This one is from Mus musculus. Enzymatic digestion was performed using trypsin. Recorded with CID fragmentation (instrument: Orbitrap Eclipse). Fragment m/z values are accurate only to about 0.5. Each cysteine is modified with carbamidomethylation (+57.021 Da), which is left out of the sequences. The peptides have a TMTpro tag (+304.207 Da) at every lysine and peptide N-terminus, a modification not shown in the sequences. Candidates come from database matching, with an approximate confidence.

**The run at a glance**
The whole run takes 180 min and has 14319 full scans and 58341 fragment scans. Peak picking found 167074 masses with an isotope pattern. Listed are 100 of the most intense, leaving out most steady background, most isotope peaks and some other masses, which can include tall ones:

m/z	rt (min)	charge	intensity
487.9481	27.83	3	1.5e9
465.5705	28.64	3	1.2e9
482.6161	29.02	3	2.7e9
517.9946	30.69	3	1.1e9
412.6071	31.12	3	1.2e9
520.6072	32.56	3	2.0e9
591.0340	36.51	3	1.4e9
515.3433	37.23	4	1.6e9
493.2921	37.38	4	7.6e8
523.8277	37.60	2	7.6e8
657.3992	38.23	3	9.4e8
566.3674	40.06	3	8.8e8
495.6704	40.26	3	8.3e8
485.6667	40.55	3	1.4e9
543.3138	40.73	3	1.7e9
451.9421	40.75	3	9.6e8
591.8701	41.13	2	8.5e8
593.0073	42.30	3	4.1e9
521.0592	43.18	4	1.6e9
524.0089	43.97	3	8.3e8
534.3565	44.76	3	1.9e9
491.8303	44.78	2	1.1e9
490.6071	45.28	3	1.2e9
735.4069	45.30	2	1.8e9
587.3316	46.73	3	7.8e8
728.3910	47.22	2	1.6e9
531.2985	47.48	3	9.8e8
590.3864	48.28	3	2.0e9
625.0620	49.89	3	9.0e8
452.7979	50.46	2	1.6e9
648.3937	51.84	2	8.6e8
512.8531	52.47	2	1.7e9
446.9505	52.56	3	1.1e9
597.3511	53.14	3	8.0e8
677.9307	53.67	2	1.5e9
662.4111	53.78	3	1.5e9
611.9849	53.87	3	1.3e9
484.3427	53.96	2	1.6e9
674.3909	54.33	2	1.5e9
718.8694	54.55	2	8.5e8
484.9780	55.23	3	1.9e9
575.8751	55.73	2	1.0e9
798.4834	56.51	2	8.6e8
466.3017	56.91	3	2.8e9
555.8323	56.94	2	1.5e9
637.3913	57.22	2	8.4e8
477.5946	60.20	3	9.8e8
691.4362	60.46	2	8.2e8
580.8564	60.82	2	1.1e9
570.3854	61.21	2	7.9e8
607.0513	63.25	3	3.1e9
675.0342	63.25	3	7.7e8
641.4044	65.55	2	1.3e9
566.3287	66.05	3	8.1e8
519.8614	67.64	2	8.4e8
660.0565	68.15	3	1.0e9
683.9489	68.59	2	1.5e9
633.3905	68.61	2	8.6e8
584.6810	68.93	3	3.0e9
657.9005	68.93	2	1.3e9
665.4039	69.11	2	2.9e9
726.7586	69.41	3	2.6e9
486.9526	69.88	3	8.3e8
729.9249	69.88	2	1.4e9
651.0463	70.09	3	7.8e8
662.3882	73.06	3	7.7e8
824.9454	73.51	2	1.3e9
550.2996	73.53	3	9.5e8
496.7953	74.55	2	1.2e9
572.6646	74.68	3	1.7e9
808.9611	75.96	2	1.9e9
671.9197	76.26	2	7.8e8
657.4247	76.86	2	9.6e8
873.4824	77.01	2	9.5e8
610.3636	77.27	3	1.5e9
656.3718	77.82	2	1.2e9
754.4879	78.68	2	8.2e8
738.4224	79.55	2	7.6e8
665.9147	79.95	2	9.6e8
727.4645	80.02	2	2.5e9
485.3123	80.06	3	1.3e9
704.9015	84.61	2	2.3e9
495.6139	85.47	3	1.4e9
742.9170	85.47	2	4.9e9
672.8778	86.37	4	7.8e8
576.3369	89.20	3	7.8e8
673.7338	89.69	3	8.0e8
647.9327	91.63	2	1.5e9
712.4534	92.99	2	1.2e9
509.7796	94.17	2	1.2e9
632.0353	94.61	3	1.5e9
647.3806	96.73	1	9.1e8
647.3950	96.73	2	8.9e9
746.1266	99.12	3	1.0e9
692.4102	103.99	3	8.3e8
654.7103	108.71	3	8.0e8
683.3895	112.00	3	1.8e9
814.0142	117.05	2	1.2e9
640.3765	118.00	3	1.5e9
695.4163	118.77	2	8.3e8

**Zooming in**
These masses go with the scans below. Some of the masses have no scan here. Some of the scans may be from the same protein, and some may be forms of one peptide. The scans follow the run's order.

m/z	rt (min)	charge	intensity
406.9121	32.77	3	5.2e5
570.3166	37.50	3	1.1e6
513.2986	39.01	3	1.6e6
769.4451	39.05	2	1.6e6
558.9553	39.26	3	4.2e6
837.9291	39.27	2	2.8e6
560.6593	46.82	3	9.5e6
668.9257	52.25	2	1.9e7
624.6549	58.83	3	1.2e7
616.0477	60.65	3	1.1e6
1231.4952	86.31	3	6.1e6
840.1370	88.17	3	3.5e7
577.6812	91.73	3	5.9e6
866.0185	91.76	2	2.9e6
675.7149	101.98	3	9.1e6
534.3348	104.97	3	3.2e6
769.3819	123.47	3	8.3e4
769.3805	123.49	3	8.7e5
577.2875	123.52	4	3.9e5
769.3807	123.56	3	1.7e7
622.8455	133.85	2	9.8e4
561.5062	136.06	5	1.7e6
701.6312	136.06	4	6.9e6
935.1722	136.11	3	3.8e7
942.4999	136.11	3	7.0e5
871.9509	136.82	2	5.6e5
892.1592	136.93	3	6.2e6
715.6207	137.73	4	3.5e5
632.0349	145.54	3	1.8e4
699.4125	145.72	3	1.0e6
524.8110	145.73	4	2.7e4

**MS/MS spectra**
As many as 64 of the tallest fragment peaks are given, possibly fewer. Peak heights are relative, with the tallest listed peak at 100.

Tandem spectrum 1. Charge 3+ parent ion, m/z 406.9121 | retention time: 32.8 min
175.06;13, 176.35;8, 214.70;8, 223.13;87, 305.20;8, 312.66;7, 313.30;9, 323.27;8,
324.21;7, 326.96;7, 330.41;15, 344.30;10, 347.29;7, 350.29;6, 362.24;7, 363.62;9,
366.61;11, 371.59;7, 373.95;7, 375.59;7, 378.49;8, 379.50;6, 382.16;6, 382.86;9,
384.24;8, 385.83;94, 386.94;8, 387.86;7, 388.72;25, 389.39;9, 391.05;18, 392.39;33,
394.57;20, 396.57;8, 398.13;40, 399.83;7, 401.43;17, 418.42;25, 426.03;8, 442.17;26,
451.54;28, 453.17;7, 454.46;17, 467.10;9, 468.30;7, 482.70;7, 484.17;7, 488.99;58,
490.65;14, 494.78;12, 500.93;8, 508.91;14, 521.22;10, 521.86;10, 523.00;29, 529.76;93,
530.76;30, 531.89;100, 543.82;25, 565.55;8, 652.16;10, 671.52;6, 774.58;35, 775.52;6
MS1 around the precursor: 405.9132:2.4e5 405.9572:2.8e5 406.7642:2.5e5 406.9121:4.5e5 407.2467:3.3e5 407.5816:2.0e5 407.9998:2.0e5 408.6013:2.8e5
Fragment assignments: -
Likeliest peptide: none found

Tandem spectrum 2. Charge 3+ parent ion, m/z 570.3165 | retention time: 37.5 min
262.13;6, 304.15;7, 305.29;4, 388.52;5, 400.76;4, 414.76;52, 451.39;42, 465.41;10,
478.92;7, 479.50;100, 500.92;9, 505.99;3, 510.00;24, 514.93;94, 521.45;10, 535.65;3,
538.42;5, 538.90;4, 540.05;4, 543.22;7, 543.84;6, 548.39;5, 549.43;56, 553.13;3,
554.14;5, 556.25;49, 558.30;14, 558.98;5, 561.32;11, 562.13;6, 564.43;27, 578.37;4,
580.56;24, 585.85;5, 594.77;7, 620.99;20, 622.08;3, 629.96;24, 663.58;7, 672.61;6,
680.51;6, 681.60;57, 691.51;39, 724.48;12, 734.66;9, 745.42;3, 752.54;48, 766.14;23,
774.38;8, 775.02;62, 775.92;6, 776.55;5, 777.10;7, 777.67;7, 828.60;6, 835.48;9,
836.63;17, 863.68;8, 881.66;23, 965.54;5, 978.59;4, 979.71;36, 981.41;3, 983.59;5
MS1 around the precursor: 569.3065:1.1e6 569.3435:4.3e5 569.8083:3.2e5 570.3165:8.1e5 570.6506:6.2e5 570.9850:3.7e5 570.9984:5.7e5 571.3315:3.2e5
Fragment assignments: y1 (451.39), y2 (580.56), y3 (681.60), y4 (752.54), y5 (881.66), y6++ (510.00), b2 (521.45), b3 (578.37), b4 (691.51), b5 (828.60), b5++ (414.76), b6++ (479.50), b7++ (514.93), b9++ (629.96), y4-H2O (734.66), y6-H2O++ (500.92), b9-H2O++ (620.99), precursor-H2O+++ (564.43)
Likeliest peptide: SEGIHEATEK
Match confidence: 99%
Source protein: Solute carrier family 15 member 2 (Slc15a2, Q9ES07)

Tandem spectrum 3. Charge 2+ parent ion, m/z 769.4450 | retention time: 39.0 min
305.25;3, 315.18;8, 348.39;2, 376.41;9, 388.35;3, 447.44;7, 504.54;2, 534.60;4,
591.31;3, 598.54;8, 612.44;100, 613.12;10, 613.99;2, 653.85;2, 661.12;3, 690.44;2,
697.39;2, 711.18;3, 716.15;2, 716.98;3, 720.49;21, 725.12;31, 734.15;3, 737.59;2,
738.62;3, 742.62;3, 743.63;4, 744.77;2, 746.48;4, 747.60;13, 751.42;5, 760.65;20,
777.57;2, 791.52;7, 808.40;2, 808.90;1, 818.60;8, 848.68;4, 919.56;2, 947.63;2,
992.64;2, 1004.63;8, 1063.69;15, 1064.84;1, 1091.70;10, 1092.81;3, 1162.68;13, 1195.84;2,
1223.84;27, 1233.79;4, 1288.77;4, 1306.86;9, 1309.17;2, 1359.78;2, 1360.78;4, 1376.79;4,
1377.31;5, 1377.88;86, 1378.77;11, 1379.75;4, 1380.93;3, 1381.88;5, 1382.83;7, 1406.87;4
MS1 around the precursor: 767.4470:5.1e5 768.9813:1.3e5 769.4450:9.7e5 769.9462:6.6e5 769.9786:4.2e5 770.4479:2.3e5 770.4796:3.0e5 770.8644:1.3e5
Fragment assignments: y3 (315.18), y4 (747.60), y5 (818.60), y6 (947.63), y7 (1004.63), y8 (1091.70), y9 (1162.68), b1 (376.41), b2 (447.44), b4 (591.31), b5 (720.49), b6 (791.52), b7 (1223.84), b7++ (612.44), b9++ (725.12), a1 (348.39), a7 (1195.84), precursor-H2O++ (760.65), y8 isotope (1092.81)
Likeliest peptide: AASGEAKPQA
Match confidence: 99%
Source protein: Histone H1.2 (H1-2, P15864)

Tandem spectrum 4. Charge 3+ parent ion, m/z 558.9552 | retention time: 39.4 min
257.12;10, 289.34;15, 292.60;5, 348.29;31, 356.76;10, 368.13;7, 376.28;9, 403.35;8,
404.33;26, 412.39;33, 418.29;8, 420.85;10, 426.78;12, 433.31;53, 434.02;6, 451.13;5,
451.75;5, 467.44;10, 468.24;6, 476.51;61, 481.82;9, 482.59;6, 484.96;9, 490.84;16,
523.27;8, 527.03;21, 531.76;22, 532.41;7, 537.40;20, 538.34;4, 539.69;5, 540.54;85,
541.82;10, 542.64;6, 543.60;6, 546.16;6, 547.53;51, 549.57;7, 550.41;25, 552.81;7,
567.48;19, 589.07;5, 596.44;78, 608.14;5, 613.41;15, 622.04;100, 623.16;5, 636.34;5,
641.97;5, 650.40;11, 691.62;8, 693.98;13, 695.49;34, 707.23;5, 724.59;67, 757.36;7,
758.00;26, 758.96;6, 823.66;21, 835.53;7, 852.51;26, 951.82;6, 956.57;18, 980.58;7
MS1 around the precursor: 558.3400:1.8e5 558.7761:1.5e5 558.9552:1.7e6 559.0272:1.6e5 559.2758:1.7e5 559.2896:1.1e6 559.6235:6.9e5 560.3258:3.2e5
Fragment assignments: y3 (289.34), y4 (376.28), y5 (433.31), y6 (596.44), y7 (724.59), y8 (852.51), y8++ (426.78), y9 (980.58), y9++ (490.84), y11++ (636.34), b1 (404.33), b2 (567.48), b3 (695.49), b3++ (348.29), b4 (823.66), b4++ (412.39), b5++ (476.51), b6++ (540.54), b7++ (622.04), b8++ (650.40), b9++ (693.98), y8-NH3 (835.53), y9-H2O++ (481.82)
Likeliest peptide: VYQQQQYGSGGR
Match confidence: 99%
Source protein: Heterogeneous nuclear ribonucleoprotein A/B (Hnrnpab, Q99020)

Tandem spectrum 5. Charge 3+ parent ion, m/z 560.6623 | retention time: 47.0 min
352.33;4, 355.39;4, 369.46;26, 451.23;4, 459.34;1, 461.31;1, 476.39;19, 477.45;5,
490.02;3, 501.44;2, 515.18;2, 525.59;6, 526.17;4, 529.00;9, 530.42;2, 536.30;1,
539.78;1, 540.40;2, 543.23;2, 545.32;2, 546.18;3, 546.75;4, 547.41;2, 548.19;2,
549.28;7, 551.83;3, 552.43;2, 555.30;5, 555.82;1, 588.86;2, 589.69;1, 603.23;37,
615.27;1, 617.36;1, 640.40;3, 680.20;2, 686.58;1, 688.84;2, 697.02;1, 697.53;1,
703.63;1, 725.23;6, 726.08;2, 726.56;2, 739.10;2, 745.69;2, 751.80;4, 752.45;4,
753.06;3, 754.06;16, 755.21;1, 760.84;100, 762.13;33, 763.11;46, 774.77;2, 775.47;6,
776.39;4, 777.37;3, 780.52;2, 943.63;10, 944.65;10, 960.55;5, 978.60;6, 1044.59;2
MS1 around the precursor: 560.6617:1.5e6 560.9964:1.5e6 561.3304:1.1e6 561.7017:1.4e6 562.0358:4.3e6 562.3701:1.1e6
Fragment assignments: y4 (476.39), y9 (943.63), b1++ (369.46), b4 (978.60), b4++ (490.02), b6++ (603.23), b8++ (680.20), y4 isotope (477.45)
Likeliest peptide: KPSGPEPGFR
Match confidence: 40%
Source protein: Protein OSCP1 (Oscp1, Q8BHW2), if the peptide is right

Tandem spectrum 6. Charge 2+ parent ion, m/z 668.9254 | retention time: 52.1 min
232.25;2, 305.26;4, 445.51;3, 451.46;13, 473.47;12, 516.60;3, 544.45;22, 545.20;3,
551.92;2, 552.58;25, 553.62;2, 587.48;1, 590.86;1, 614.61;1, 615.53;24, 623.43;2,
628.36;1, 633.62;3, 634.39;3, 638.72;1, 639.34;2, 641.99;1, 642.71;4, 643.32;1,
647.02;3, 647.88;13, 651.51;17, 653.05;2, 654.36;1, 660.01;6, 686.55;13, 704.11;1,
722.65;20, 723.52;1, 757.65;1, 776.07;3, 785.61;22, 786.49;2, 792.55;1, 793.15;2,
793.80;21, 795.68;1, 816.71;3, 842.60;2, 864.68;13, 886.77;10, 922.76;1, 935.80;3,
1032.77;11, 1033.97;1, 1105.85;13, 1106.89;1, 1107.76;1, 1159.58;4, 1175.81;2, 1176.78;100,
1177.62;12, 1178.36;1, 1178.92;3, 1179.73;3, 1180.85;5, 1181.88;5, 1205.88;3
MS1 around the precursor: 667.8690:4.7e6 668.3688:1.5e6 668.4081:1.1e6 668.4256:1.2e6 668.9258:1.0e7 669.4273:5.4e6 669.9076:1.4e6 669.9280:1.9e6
Fragment assignments: y1 (451.46), y2 (552.58), y3 (651.51), y4 (722.65), y5 (793.80), y6 (864.68), y7 (935.80), b2 (473.47), b3 (544.45), b4 (615.53), b5 (686.55), b6 (785.61), b7 (886.77), y3-H2O (633.62), a2 (445.51), a3 (516.60), precursor-H2O++ (660.01), y2 isotope (553.62), y4 isotope (723.52), b6 isotope (786.49)
Likeliest peptide: PAAAAVTK
Match confidence: 99%
Source protein: Histone H1.2 (H1-2, P15864)

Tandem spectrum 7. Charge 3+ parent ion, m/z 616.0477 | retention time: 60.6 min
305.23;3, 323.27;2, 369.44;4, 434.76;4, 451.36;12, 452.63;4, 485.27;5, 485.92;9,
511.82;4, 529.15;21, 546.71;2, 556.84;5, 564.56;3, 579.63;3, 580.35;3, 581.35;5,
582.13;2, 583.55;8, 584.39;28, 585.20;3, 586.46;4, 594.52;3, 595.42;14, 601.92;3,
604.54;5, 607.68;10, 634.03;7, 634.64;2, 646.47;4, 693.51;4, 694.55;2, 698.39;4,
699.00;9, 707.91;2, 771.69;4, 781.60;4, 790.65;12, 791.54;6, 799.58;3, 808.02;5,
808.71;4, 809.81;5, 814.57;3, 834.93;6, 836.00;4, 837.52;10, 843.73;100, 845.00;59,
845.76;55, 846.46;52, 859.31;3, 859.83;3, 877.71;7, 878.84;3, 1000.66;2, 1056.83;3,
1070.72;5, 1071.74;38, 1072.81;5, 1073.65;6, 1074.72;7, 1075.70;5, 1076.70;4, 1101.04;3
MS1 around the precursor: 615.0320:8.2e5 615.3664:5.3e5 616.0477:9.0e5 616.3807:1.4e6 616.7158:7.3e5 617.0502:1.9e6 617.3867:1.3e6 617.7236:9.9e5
Fragment assignments: y1 (451.36), y2 (580.35), y3 (693.51), y4 (790.65), y5 (877.71), b4 (1056.83), b4++ (529.15), b6++ (634.03), y4 isotope (791.54), y5 isotope (878.84)
Likeliest peptide: KMTSPLEK
Match confidence: 90%
Source protein: NAD-dependent malic enzyme, mitochondrial (Me2, Q99KE1)

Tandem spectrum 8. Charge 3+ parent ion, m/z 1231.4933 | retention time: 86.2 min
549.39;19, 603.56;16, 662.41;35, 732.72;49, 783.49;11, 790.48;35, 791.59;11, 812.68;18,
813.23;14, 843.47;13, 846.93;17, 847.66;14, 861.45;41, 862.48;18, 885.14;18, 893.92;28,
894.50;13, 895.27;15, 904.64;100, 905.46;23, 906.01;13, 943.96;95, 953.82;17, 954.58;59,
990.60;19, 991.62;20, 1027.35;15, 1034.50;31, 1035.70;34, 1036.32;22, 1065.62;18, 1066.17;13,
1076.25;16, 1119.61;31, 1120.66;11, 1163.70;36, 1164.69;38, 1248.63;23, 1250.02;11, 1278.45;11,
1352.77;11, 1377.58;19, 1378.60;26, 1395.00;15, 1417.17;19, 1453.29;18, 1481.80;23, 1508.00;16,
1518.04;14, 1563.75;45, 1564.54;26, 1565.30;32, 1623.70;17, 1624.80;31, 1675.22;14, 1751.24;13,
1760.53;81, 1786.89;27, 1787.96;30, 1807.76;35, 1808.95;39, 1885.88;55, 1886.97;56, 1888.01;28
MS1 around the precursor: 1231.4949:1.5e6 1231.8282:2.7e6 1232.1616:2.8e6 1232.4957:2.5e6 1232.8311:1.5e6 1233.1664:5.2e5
Fragment assignments: y7 (861.45), y8 (990.60), y9 (1119.61), y10 (1248.63), y11 (1377.58), y13 (1563.75), y14++ (846.93), y15 (1807.76), y15++ (904.64), y16++ (953.82), y17++ (1035.70), y23++ (1395.00), b2 (549.39), b3 (662.41), b4 (790.48), b6 (1034.50), b7 (1163.70), b11 (1623.70), b12 (1786.89), b12++ (893.92), b13 (1885.88), b15++ (1065.62), y7-H2O (843.47), b4 isotope (791.59), y7 isotope (862.48), y9 isotope (1120.66), b12 isotope (1787.96), y15 isotope (1808.95), b13 isotope (1886.97)
Likeliest peptide: DEIQDEEDDDDYVDEGEEEEEEEEEGLR
Match confidence: 99%
Source protein: Acidic leucine-rich nuclear phosphoprotein 32 family member E (Anp32e, P97822)

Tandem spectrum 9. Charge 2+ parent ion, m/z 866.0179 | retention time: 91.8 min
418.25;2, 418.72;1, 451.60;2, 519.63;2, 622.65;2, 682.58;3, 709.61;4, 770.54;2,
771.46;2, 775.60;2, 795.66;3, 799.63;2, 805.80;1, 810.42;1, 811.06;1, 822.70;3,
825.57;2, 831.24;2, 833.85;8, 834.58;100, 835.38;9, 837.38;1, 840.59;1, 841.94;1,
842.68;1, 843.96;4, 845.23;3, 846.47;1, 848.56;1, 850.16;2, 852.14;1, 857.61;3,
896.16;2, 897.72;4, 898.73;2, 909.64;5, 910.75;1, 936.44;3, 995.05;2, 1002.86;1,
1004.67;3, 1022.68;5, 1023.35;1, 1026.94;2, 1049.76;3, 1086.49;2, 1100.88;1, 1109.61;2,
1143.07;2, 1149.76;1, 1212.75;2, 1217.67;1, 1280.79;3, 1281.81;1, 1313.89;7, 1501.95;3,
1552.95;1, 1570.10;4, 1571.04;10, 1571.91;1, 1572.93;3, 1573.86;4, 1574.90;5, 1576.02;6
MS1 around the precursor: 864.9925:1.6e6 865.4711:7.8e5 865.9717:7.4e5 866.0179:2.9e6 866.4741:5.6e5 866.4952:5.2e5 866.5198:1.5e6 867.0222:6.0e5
Fragment assignments: y1 (451.60), y3 (622.65), y4 (709.61), y5 (822.70), y7 (1049.76), y8 (1212.75), y9 (1313.89), b3 (682.58), b4 (795.66), b5 (909.64), b6 (1022.68), b9 (1280.79), b6-H2O (1004.67), b5 isotope (910.75), b9 isotope (1281.81)
Likeliest peptide: LTYLNLSGNK
Match confidence: 99%
Source protein: Acidic leucine-rich nuclear phosphoprotein 32 family member E (Anp32e, P97822)

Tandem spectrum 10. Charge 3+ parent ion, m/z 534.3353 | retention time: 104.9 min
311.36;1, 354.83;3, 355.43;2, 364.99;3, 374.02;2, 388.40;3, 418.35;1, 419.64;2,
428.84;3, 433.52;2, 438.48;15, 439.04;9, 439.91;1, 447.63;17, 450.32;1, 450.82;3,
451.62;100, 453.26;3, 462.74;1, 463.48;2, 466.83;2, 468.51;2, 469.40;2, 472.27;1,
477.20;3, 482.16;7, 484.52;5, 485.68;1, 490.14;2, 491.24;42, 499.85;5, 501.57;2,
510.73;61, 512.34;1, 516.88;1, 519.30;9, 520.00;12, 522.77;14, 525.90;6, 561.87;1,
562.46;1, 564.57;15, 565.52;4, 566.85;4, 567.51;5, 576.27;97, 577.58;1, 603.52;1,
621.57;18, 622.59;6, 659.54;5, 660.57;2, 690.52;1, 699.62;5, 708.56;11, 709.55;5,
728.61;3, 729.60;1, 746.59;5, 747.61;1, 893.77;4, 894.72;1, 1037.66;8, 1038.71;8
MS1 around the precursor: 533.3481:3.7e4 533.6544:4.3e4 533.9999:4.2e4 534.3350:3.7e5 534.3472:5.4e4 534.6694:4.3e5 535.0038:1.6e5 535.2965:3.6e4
Fragment assignments: y1 (451.62), y2 (564.57), y3 (621.57), y4 (708.56), y4++ (354.83), b3 (659.54), b4 (746.59), b5 (893.77), b5++ (447.63), b6++ (491.24), b7 (1037.66), b7++ (519.30), b8++ (576.27), b4-H2O (728.61), b5-H2O++ (438.48), b7-H2O++ (510.73), y2 isotope (565.52), y3 isotope (622.59), b3 isotope (660.57), y4 isotope (709.55), b4-H2O isotope (729.60), b4 isotope (747.61), b5 isotope (894.72)
Likeliest peptide: LLQSFSGLK
Match confidence: 99%
Source protein: Protein PTHB1 (Bbs9, Q811G0)

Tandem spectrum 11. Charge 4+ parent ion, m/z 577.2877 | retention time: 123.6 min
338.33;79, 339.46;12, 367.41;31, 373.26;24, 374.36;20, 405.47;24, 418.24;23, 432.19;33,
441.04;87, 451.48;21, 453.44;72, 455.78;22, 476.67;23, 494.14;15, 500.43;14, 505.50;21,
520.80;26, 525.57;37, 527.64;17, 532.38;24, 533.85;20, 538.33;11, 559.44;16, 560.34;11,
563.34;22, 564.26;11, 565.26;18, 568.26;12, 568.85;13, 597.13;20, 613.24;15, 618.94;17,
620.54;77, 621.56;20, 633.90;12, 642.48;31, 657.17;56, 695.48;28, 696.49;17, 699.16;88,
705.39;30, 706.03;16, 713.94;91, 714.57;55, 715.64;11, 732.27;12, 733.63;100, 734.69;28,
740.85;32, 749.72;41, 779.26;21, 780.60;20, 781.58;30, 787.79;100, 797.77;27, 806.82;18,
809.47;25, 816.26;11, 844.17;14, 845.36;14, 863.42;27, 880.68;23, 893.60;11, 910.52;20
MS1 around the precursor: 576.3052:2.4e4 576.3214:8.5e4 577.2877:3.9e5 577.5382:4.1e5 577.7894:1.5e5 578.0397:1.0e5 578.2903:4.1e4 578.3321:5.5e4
Fragment assignments: y2 (338.33), y3 (453.44), y5 (695.48), y6 (809.47), y7 (910.52), y10++ (657.17), y11++ (713.94), y12++ (787.79), y13++ (844.17), b2 (505.50), b3 (620.54), b4 (733.63), b5 (880.68), b8++ (642.48), b9++ (699.16), b10++ (749.72), b11++ (806.82), b3 isotope (621.56), y5 isotope (696.49), b4 isotope (734.69)
Likeliest peptide: SLDLFNCEITNLEDYR
Match confidence: 99%
Source protein: Acidic leucine-rich nuclear phosphoprotein 32 family member E (Anp32e, P97822)

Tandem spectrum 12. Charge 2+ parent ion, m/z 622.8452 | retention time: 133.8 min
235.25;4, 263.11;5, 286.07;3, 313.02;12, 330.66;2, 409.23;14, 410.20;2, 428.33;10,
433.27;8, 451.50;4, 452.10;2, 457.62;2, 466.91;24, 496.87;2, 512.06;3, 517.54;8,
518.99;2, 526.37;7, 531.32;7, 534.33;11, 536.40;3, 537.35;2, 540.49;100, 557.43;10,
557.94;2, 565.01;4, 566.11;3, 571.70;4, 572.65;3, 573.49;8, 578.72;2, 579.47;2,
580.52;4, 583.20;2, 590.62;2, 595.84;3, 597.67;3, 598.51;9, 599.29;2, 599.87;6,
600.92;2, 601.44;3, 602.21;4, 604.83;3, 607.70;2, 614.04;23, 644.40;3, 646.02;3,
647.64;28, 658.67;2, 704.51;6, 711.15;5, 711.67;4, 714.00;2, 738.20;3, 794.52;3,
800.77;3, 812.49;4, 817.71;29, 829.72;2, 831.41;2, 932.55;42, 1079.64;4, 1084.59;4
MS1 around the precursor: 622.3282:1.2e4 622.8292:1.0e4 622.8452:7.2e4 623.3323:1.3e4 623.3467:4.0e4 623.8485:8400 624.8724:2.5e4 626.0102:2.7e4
Fragment assignments: y2 (313.02), y3 (428.33), y5 (598.51), y7 (812.49), b1 (433.27), b2 (534.33), b3 (647.64), b4 (704.51), b5 (817.71), b6 (932.55), b7 (1079.64), y7-H2O (794.52), b2-NH3 (517.54), precursor-H2O++ (614.04)
Likeliest peptide: QTIGLDFF
Match confidence: 99%
Source protein: Ras-related protein Rab-28 (Rab28, Q99KL7)

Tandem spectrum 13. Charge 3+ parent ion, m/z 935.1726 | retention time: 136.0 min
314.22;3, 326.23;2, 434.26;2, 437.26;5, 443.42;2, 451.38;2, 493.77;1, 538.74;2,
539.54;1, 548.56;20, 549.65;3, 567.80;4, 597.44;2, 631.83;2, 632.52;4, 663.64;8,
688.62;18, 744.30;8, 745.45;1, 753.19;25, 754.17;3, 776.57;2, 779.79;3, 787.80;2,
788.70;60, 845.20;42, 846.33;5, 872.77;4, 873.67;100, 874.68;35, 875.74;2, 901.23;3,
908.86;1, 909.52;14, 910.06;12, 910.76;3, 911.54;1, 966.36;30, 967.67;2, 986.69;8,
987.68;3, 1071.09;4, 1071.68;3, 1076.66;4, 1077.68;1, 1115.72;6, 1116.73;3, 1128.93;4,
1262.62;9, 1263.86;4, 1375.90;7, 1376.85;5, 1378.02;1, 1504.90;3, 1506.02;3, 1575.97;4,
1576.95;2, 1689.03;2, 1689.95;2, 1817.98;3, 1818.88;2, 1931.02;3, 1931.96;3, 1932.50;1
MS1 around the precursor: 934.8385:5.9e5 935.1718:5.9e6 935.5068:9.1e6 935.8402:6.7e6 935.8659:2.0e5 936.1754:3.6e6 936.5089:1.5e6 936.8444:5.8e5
Fragment assignments: y1 (451.38), y2 (548.56), y3 (663.64), y4 (776.57), y5 (873.67), y6 (986.69), b1 (434.26), b2 (597.44), b6 (1076.66), b8 (1262.62), b9 (1375.90), b9++ (688.62), b10 (1504.90), b10++ (753.19), b11 (1575.97), b11++ (788.70), b12 (1689.03), b12++ (845.20), b13 (1817.98), b13++ (909.52), b14 (1931.02), b14++ (966.36), b16++ (1071.09), b17++ (1128.93), y2 isotope (549.65), y5 isotope (874.68), y6 isotope (987.68), b6 isotope (1077.68), b9 isotope (1376.85), b10 isotope (1506.02), b11 isotope (1576.95), b12 isotope (1689.95), b13 isotope (1818.88), b14 isotope (1931.96)
Likeliest peptide: EYFGQFGEIEAIELPIDPK
Match confidence: 99%
Source protein: Heterogeneous nuclear ribonucleoprotein A/B (Hnrnpab, Q99020)

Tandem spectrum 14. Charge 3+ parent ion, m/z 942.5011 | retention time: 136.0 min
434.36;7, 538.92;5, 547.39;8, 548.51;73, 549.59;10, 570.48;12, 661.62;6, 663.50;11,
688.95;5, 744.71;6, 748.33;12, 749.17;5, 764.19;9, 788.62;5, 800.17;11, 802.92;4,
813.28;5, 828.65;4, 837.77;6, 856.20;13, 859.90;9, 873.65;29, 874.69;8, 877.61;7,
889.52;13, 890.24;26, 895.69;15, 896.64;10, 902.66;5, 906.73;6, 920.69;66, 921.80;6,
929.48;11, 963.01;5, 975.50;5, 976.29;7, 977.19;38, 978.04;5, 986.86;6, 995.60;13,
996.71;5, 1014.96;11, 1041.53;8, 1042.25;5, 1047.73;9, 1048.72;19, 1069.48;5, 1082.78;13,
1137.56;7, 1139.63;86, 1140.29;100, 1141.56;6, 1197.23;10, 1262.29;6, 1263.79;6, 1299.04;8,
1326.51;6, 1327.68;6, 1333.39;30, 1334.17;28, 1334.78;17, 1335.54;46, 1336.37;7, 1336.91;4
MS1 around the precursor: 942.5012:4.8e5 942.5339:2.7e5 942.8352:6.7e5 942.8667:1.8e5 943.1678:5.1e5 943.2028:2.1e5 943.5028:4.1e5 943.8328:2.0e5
Fragment assignments: y2 (548.51), y3 (663.50), y5 (873.65), y6 (986.86), y9++ (661.62), b5 (929.48), b11++ (788.62), b13++ (920.69), b14++ (977.19), b17++ (1139.63), a6 (1048.72), y2 isotope (549.59), y5 isotope (874.69)
Likeliest peptide: EYFGQFGEIEAIELPIDPK and a sodium ion in place of a proton (+21.982 Da), position not fixed by the fragments
Match confidence: 40%
Source protein: Heterogeneous nuclear ribonucleoprotein A/B (Hnrnpab, Q99020), if the peptide is right

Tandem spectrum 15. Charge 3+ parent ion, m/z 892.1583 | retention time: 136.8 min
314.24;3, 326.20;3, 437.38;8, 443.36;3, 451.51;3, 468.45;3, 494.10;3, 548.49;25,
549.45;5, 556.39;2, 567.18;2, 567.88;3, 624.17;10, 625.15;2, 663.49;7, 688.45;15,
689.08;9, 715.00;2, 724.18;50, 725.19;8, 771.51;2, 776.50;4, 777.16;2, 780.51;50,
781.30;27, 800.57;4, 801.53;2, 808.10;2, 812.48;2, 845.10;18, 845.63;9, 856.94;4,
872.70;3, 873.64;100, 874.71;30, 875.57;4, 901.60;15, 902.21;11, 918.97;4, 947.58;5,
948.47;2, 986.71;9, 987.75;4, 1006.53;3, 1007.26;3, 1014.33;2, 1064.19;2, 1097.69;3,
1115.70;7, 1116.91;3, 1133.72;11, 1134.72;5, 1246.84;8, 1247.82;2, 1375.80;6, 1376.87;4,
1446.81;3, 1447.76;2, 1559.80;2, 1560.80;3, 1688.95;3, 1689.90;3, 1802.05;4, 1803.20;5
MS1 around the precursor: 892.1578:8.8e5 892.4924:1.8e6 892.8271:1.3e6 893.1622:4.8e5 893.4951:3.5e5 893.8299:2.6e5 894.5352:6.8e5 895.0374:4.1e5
Against scan 13, the neutral mass is about 129.04 Da lighter. Shared peaks include scan 13's y1, y2, y3, y4, y5 and y6. Shifted by that mass, divided by the ion's charge: that scan's b2 to 468.45 (b1 here), b6 to 947.58 (b5 here), b8 to 1133.72 (b7 here), b9 to 1246.84 (b8 here), b9++ to 624.17 (b8++ here).
Fragment assignments: y1 (451.51), y2 (548.49), y3 (663.49), y4 (776.50), y5 (873.64), y5++ (437.38), y6 (986.71), y6++ (494.10), b1 (468.45), b4 (800.57), b5 (947.58), b7 (1133.72), b8 (1246.84), b8++ (624.17), b9 (1375.80), b9++ (688.45), b10 (1446.81), b10++ (724.18), b11 (1559.80), b11++ (780.51), b12 (1688.95), b12++ (845.10), b13 (1802.05), b13++ (901.60), b16++ (1064.19), y7-H2O (1097.69), y2 isotope (549.45), b4 isotope (801.53), y5 isotope (874.71), b5 isotope (948.47), y6 isotope (987.75), b7 isotope (1134.72), b8 isotope (1247.82), b9 isotope (1376.87), b10 isotope (1447.76), b12 isotope (1689.90), b13 isotope (1803.20)
Likeliest peptide: YFGQFGEIEAIELPIDPK
Match confidence: 99%
Source protein: Heterogeneous nuclear ribonucleoprotein A/B (Hnrnpab, Q99020)

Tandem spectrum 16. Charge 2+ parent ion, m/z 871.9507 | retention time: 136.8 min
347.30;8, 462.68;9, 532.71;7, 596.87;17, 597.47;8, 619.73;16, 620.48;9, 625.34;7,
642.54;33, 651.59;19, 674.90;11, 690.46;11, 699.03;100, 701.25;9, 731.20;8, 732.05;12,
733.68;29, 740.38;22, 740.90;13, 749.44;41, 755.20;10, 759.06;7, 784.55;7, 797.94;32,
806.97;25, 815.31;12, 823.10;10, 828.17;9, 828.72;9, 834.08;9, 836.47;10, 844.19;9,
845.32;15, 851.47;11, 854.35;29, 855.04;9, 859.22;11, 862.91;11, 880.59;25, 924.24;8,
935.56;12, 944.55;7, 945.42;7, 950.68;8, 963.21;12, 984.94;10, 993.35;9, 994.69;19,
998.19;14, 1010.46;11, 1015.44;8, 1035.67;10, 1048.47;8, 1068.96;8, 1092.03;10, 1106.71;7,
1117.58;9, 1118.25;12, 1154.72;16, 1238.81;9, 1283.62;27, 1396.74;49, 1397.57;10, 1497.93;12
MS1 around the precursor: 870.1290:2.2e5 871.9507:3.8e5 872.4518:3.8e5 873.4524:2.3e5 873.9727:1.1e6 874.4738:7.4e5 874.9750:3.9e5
Against scan 11, this peptide measures about 563.23 Da lighter. Shared peaks include that scan's b4 and b5. Shifted by that mass: scan 11's y7 to 347.30 (y3 here).
Fragment assignments: y3 (347.30), y6 (749.44), y8 (1010.46), y10 (1238.81), b4 (733.68), b5 (880.59), b6 (994.69), b7 (1154.72), b8 (1283.62), b9 (1396.74), b10 (1497.93), y9-NH3 (1106.71), precursor-H2O++ (862.91), b9 isotope (1397.57)
Likeliest peptide: SLDLFNCEITNL
Match confidence: 99%
Source protein: Acidic leucine-rich nuclear phosphoprotein 32 family member E (Anp32e, P97822)

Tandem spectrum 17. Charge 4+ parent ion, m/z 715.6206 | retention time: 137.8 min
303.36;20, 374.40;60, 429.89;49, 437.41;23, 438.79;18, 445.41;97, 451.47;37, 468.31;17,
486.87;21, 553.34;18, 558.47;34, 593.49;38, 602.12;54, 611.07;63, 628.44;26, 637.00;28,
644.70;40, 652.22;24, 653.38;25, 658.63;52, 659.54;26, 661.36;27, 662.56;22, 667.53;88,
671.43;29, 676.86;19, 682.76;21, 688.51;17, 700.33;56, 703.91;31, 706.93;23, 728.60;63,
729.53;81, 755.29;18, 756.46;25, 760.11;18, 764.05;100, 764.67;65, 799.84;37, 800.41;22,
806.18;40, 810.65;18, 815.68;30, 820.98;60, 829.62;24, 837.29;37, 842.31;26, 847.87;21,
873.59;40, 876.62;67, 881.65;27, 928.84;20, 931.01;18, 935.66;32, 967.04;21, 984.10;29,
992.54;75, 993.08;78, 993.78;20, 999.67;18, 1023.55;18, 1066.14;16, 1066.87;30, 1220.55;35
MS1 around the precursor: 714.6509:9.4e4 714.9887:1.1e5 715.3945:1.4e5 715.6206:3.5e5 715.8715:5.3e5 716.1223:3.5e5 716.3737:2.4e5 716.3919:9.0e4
Fragment assignments: y2 (303.36), y3 (374.40), y4 (445.41), y5 (558.47), y7 (728.60), y8 (815.68), y9 (928.84), y10 (999.67), y15++ (700.33), y16++ (764.05), y17++ (820.98), y19++ (935.66), y20++ (992.54), y21++ (1066.14), b1 (468.31), b2 (628.44), b3 (729.53), b4 (876.62), b7 (1220.55), b10++ (760.11), b11++ (810.65), b13++ (881.65), b14++ (931.01), b17++ (1066.87), y6 or y14++ (671.43)
Likeliest peptide: YCTFNDDIQGTAAVALSGLLAAQR
Match confidence: 99%
Source protein: NAD-dependent malic enzyme, mitochondrial (Me2, Q99KE1)

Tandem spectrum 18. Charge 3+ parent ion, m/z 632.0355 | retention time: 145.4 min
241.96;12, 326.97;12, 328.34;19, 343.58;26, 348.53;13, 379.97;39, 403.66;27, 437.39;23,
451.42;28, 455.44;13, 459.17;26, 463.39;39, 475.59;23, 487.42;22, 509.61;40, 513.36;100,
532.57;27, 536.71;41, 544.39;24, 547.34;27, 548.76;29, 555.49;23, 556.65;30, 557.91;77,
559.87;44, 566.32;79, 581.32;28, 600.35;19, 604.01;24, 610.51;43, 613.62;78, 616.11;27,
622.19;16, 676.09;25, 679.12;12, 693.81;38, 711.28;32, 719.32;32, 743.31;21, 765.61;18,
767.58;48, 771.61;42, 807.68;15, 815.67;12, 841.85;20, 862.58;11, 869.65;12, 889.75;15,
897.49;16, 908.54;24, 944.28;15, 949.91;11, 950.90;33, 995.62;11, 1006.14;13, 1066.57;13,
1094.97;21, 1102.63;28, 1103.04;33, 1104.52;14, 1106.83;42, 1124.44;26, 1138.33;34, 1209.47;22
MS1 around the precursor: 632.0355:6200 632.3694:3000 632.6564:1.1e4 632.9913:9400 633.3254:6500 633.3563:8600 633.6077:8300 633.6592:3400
Fragment assignments: -
Likeliest peptide: unassigned

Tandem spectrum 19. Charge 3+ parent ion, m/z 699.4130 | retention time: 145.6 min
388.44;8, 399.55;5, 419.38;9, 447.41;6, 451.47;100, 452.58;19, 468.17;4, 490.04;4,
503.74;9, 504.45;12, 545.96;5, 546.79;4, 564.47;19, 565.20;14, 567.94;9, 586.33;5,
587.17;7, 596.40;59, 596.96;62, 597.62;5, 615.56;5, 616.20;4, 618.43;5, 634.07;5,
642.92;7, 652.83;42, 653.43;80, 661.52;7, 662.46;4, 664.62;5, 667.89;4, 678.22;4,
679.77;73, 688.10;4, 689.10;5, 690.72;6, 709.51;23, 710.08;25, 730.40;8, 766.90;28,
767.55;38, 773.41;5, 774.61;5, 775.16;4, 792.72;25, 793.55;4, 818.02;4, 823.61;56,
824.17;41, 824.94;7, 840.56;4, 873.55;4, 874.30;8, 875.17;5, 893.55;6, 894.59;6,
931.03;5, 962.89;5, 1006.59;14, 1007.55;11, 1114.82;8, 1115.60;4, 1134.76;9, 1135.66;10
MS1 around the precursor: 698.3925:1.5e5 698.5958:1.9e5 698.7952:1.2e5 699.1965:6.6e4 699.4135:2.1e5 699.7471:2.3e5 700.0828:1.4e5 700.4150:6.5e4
Fragment assignments: y1 (451.47), y2 (564.47), y3 (679.77), y4 (792.72), y6 (962.89), y7++ (545.96), b1 (419.38), b3 (615.56), b4 (730.40), b5 (893.55), b6 (1006.59), b6++ (503.74), b7 (1134.76), b7++ (567.94), b8++ (596.40), b9++ (652.83), b10++ (709.51), b11++ (766.90), b12++ (823.61), y3-H2O (661.52), y4-H2O (774.61), y1 isotope (452.58), y4 isotope (793.55), b6 isotope (1007.55)
Likeliest peptide: NPVDYIQGLLDLK
Match confidence: 99%
Source protein: Cullin-3 (Cul3, Q9JLV5)

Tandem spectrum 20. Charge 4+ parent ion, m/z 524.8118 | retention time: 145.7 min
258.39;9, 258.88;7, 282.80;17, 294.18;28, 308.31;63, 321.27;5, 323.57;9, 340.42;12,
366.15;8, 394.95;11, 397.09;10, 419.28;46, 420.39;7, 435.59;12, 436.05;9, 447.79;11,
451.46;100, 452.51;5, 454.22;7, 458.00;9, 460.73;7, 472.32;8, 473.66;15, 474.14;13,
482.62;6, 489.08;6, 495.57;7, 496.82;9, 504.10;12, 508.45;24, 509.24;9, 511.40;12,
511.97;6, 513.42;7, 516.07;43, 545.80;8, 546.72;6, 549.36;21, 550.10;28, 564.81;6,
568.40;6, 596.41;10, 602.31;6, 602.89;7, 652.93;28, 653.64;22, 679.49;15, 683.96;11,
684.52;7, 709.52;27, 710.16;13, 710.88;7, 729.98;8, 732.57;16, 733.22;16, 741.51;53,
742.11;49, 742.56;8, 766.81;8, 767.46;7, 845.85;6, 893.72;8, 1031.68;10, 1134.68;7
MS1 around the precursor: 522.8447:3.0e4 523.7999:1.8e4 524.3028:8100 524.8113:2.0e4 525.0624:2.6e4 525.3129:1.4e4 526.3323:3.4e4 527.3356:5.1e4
The same neutral mass as scan 19, at another charge and at about the same time. The peaks in common include scan 19's b6++, b7, b8++, b9++, b10++, y1, y3 and y7++.
Fragment assignments: y1 (451.46), y2++ (282.80), y3 (679.49), y3++ (340.42), y4++ (397.09), y7++ (545.80), y8++ (602.31), y9++ (683.96), y10++ (741.51), b1 (419.28), b2 (516.07), b3++ (308.31), b6++ (504.10), b7 (1134.68), b8++ (596.41), b9++ (652.93), b10++ (709.52), y10-H2O++ (732.57), b1 isotope (420.39), y1 isotope (452.51)
Likeliest peptide: NPVDYIQGLLDLK
Match confidence: 99%
Source protein: Cullin-3 (Cul3, Q9JLV5)

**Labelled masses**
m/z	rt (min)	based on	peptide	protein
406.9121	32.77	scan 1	unknown	-
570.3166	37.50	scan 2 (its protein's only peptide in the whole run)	SEGIHEATEK	Slc15a2 (rests on one peptide)
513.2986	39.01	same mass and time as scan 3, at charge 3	AASGEAKPQA	H1-2
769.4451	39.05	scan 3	AASGEAKPQA	H1-2
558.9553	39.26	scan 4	VYQQQQYGSGGR	Hnrnpab
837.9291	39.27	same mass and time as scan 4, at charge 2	VYQQQQYGSGGR	Hnrnpab
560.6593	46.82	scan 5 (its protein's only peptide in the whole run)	KPSGPEPGFR (only a guess)	Oscp1, if the peptide is right (rests on one peptide)
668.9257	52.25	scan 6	PAAAAVTK	H1-2
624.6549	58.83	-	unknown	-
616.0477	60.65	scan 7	KMTSPLEK	Me2
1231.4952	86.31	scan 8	DEIQDEEDDDDYVDEGEEEEEEEEEGLR	Anp32e
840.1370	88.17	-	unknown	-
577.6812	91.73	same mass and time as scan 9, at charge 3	LTYLNLSGNK	Anp32e
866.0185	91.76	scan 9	LTYLNLSGNK	Anp32e
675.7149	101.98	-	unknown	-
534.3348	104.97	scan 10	LLQSFSGLK	Bbs9
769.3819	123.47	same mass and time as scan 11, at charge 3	SLDLFNCEITNLEDYR	Anp32e
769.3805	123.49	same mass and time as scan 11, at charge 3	SLDLFNCEITNLEDYR	Anp32e
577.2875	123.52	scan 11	SLDLFNCEITNLEDYR	Anp32e
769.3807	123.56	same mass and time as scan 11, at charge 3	SLDLFNCEITNLEDYR	Anp32e
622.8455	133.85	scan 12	QTIGLDFF	Rab28
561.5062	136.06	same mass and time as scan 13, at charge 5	EYFGQFGEIEAIELPIDPK	Hnrnpab
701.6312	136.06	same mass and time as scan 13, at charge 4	EYFGQFGEIEAIELPIDPK	Hnrnpab
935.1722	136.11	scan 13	EYFGQFGEIEAIELPIDPK	Hnrnpab
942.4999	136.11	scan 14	EYFGQFGEIEAIELPIDPK with a sodium ion in place of a proton (+21.982 Da) (unlocalised) (only a guess)	Hnrnpab, if the peptide is right
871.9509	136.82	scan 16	SLDLFNCEITNL	Anp32e
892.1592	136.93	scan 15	YFGQFGEIEAIELPIDPK	Hnrnpab
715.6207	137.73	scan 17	YCTFNDDIQGTAAVALSGLLAAQR	Me2
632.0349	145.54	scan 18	unknown	-
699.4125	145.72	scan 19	NPVDYIQGLLDLK	Cul3
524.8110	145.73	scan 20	NPVDYIQGLLDLK	Cul3

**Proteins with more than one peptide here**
- Scans 3 and 6: 2 peptides of Histone H1.2 (H1-2, P15864). These scans cover residues 111-120 and 161-168 of its 212 residues.
- Scans 4, 13 and 15: 3 peptides of Heterogeneous nuclear ribonucleoprotein A/B (Hnrnpab, Q99020). These scans cover residues 177-195 and 239-250 of its 285 residues. Scan 14 may belong here too.
- Scans 7 and 17: 2 peptides of NAD-dependent malic enzyme, mitochondrial (Me2, Q99KE1). These scans cover residues 74-81 and 273-296 of its 589 residues.
- Scans 8, 9, 11 and 16: 4 peptides of Acidic leucine-rich nuclear phosphoprotein 32 family member E (Anp32e, P97822). These scans cover residues 90-99, 117-132 and 216-243 of its 260 residues.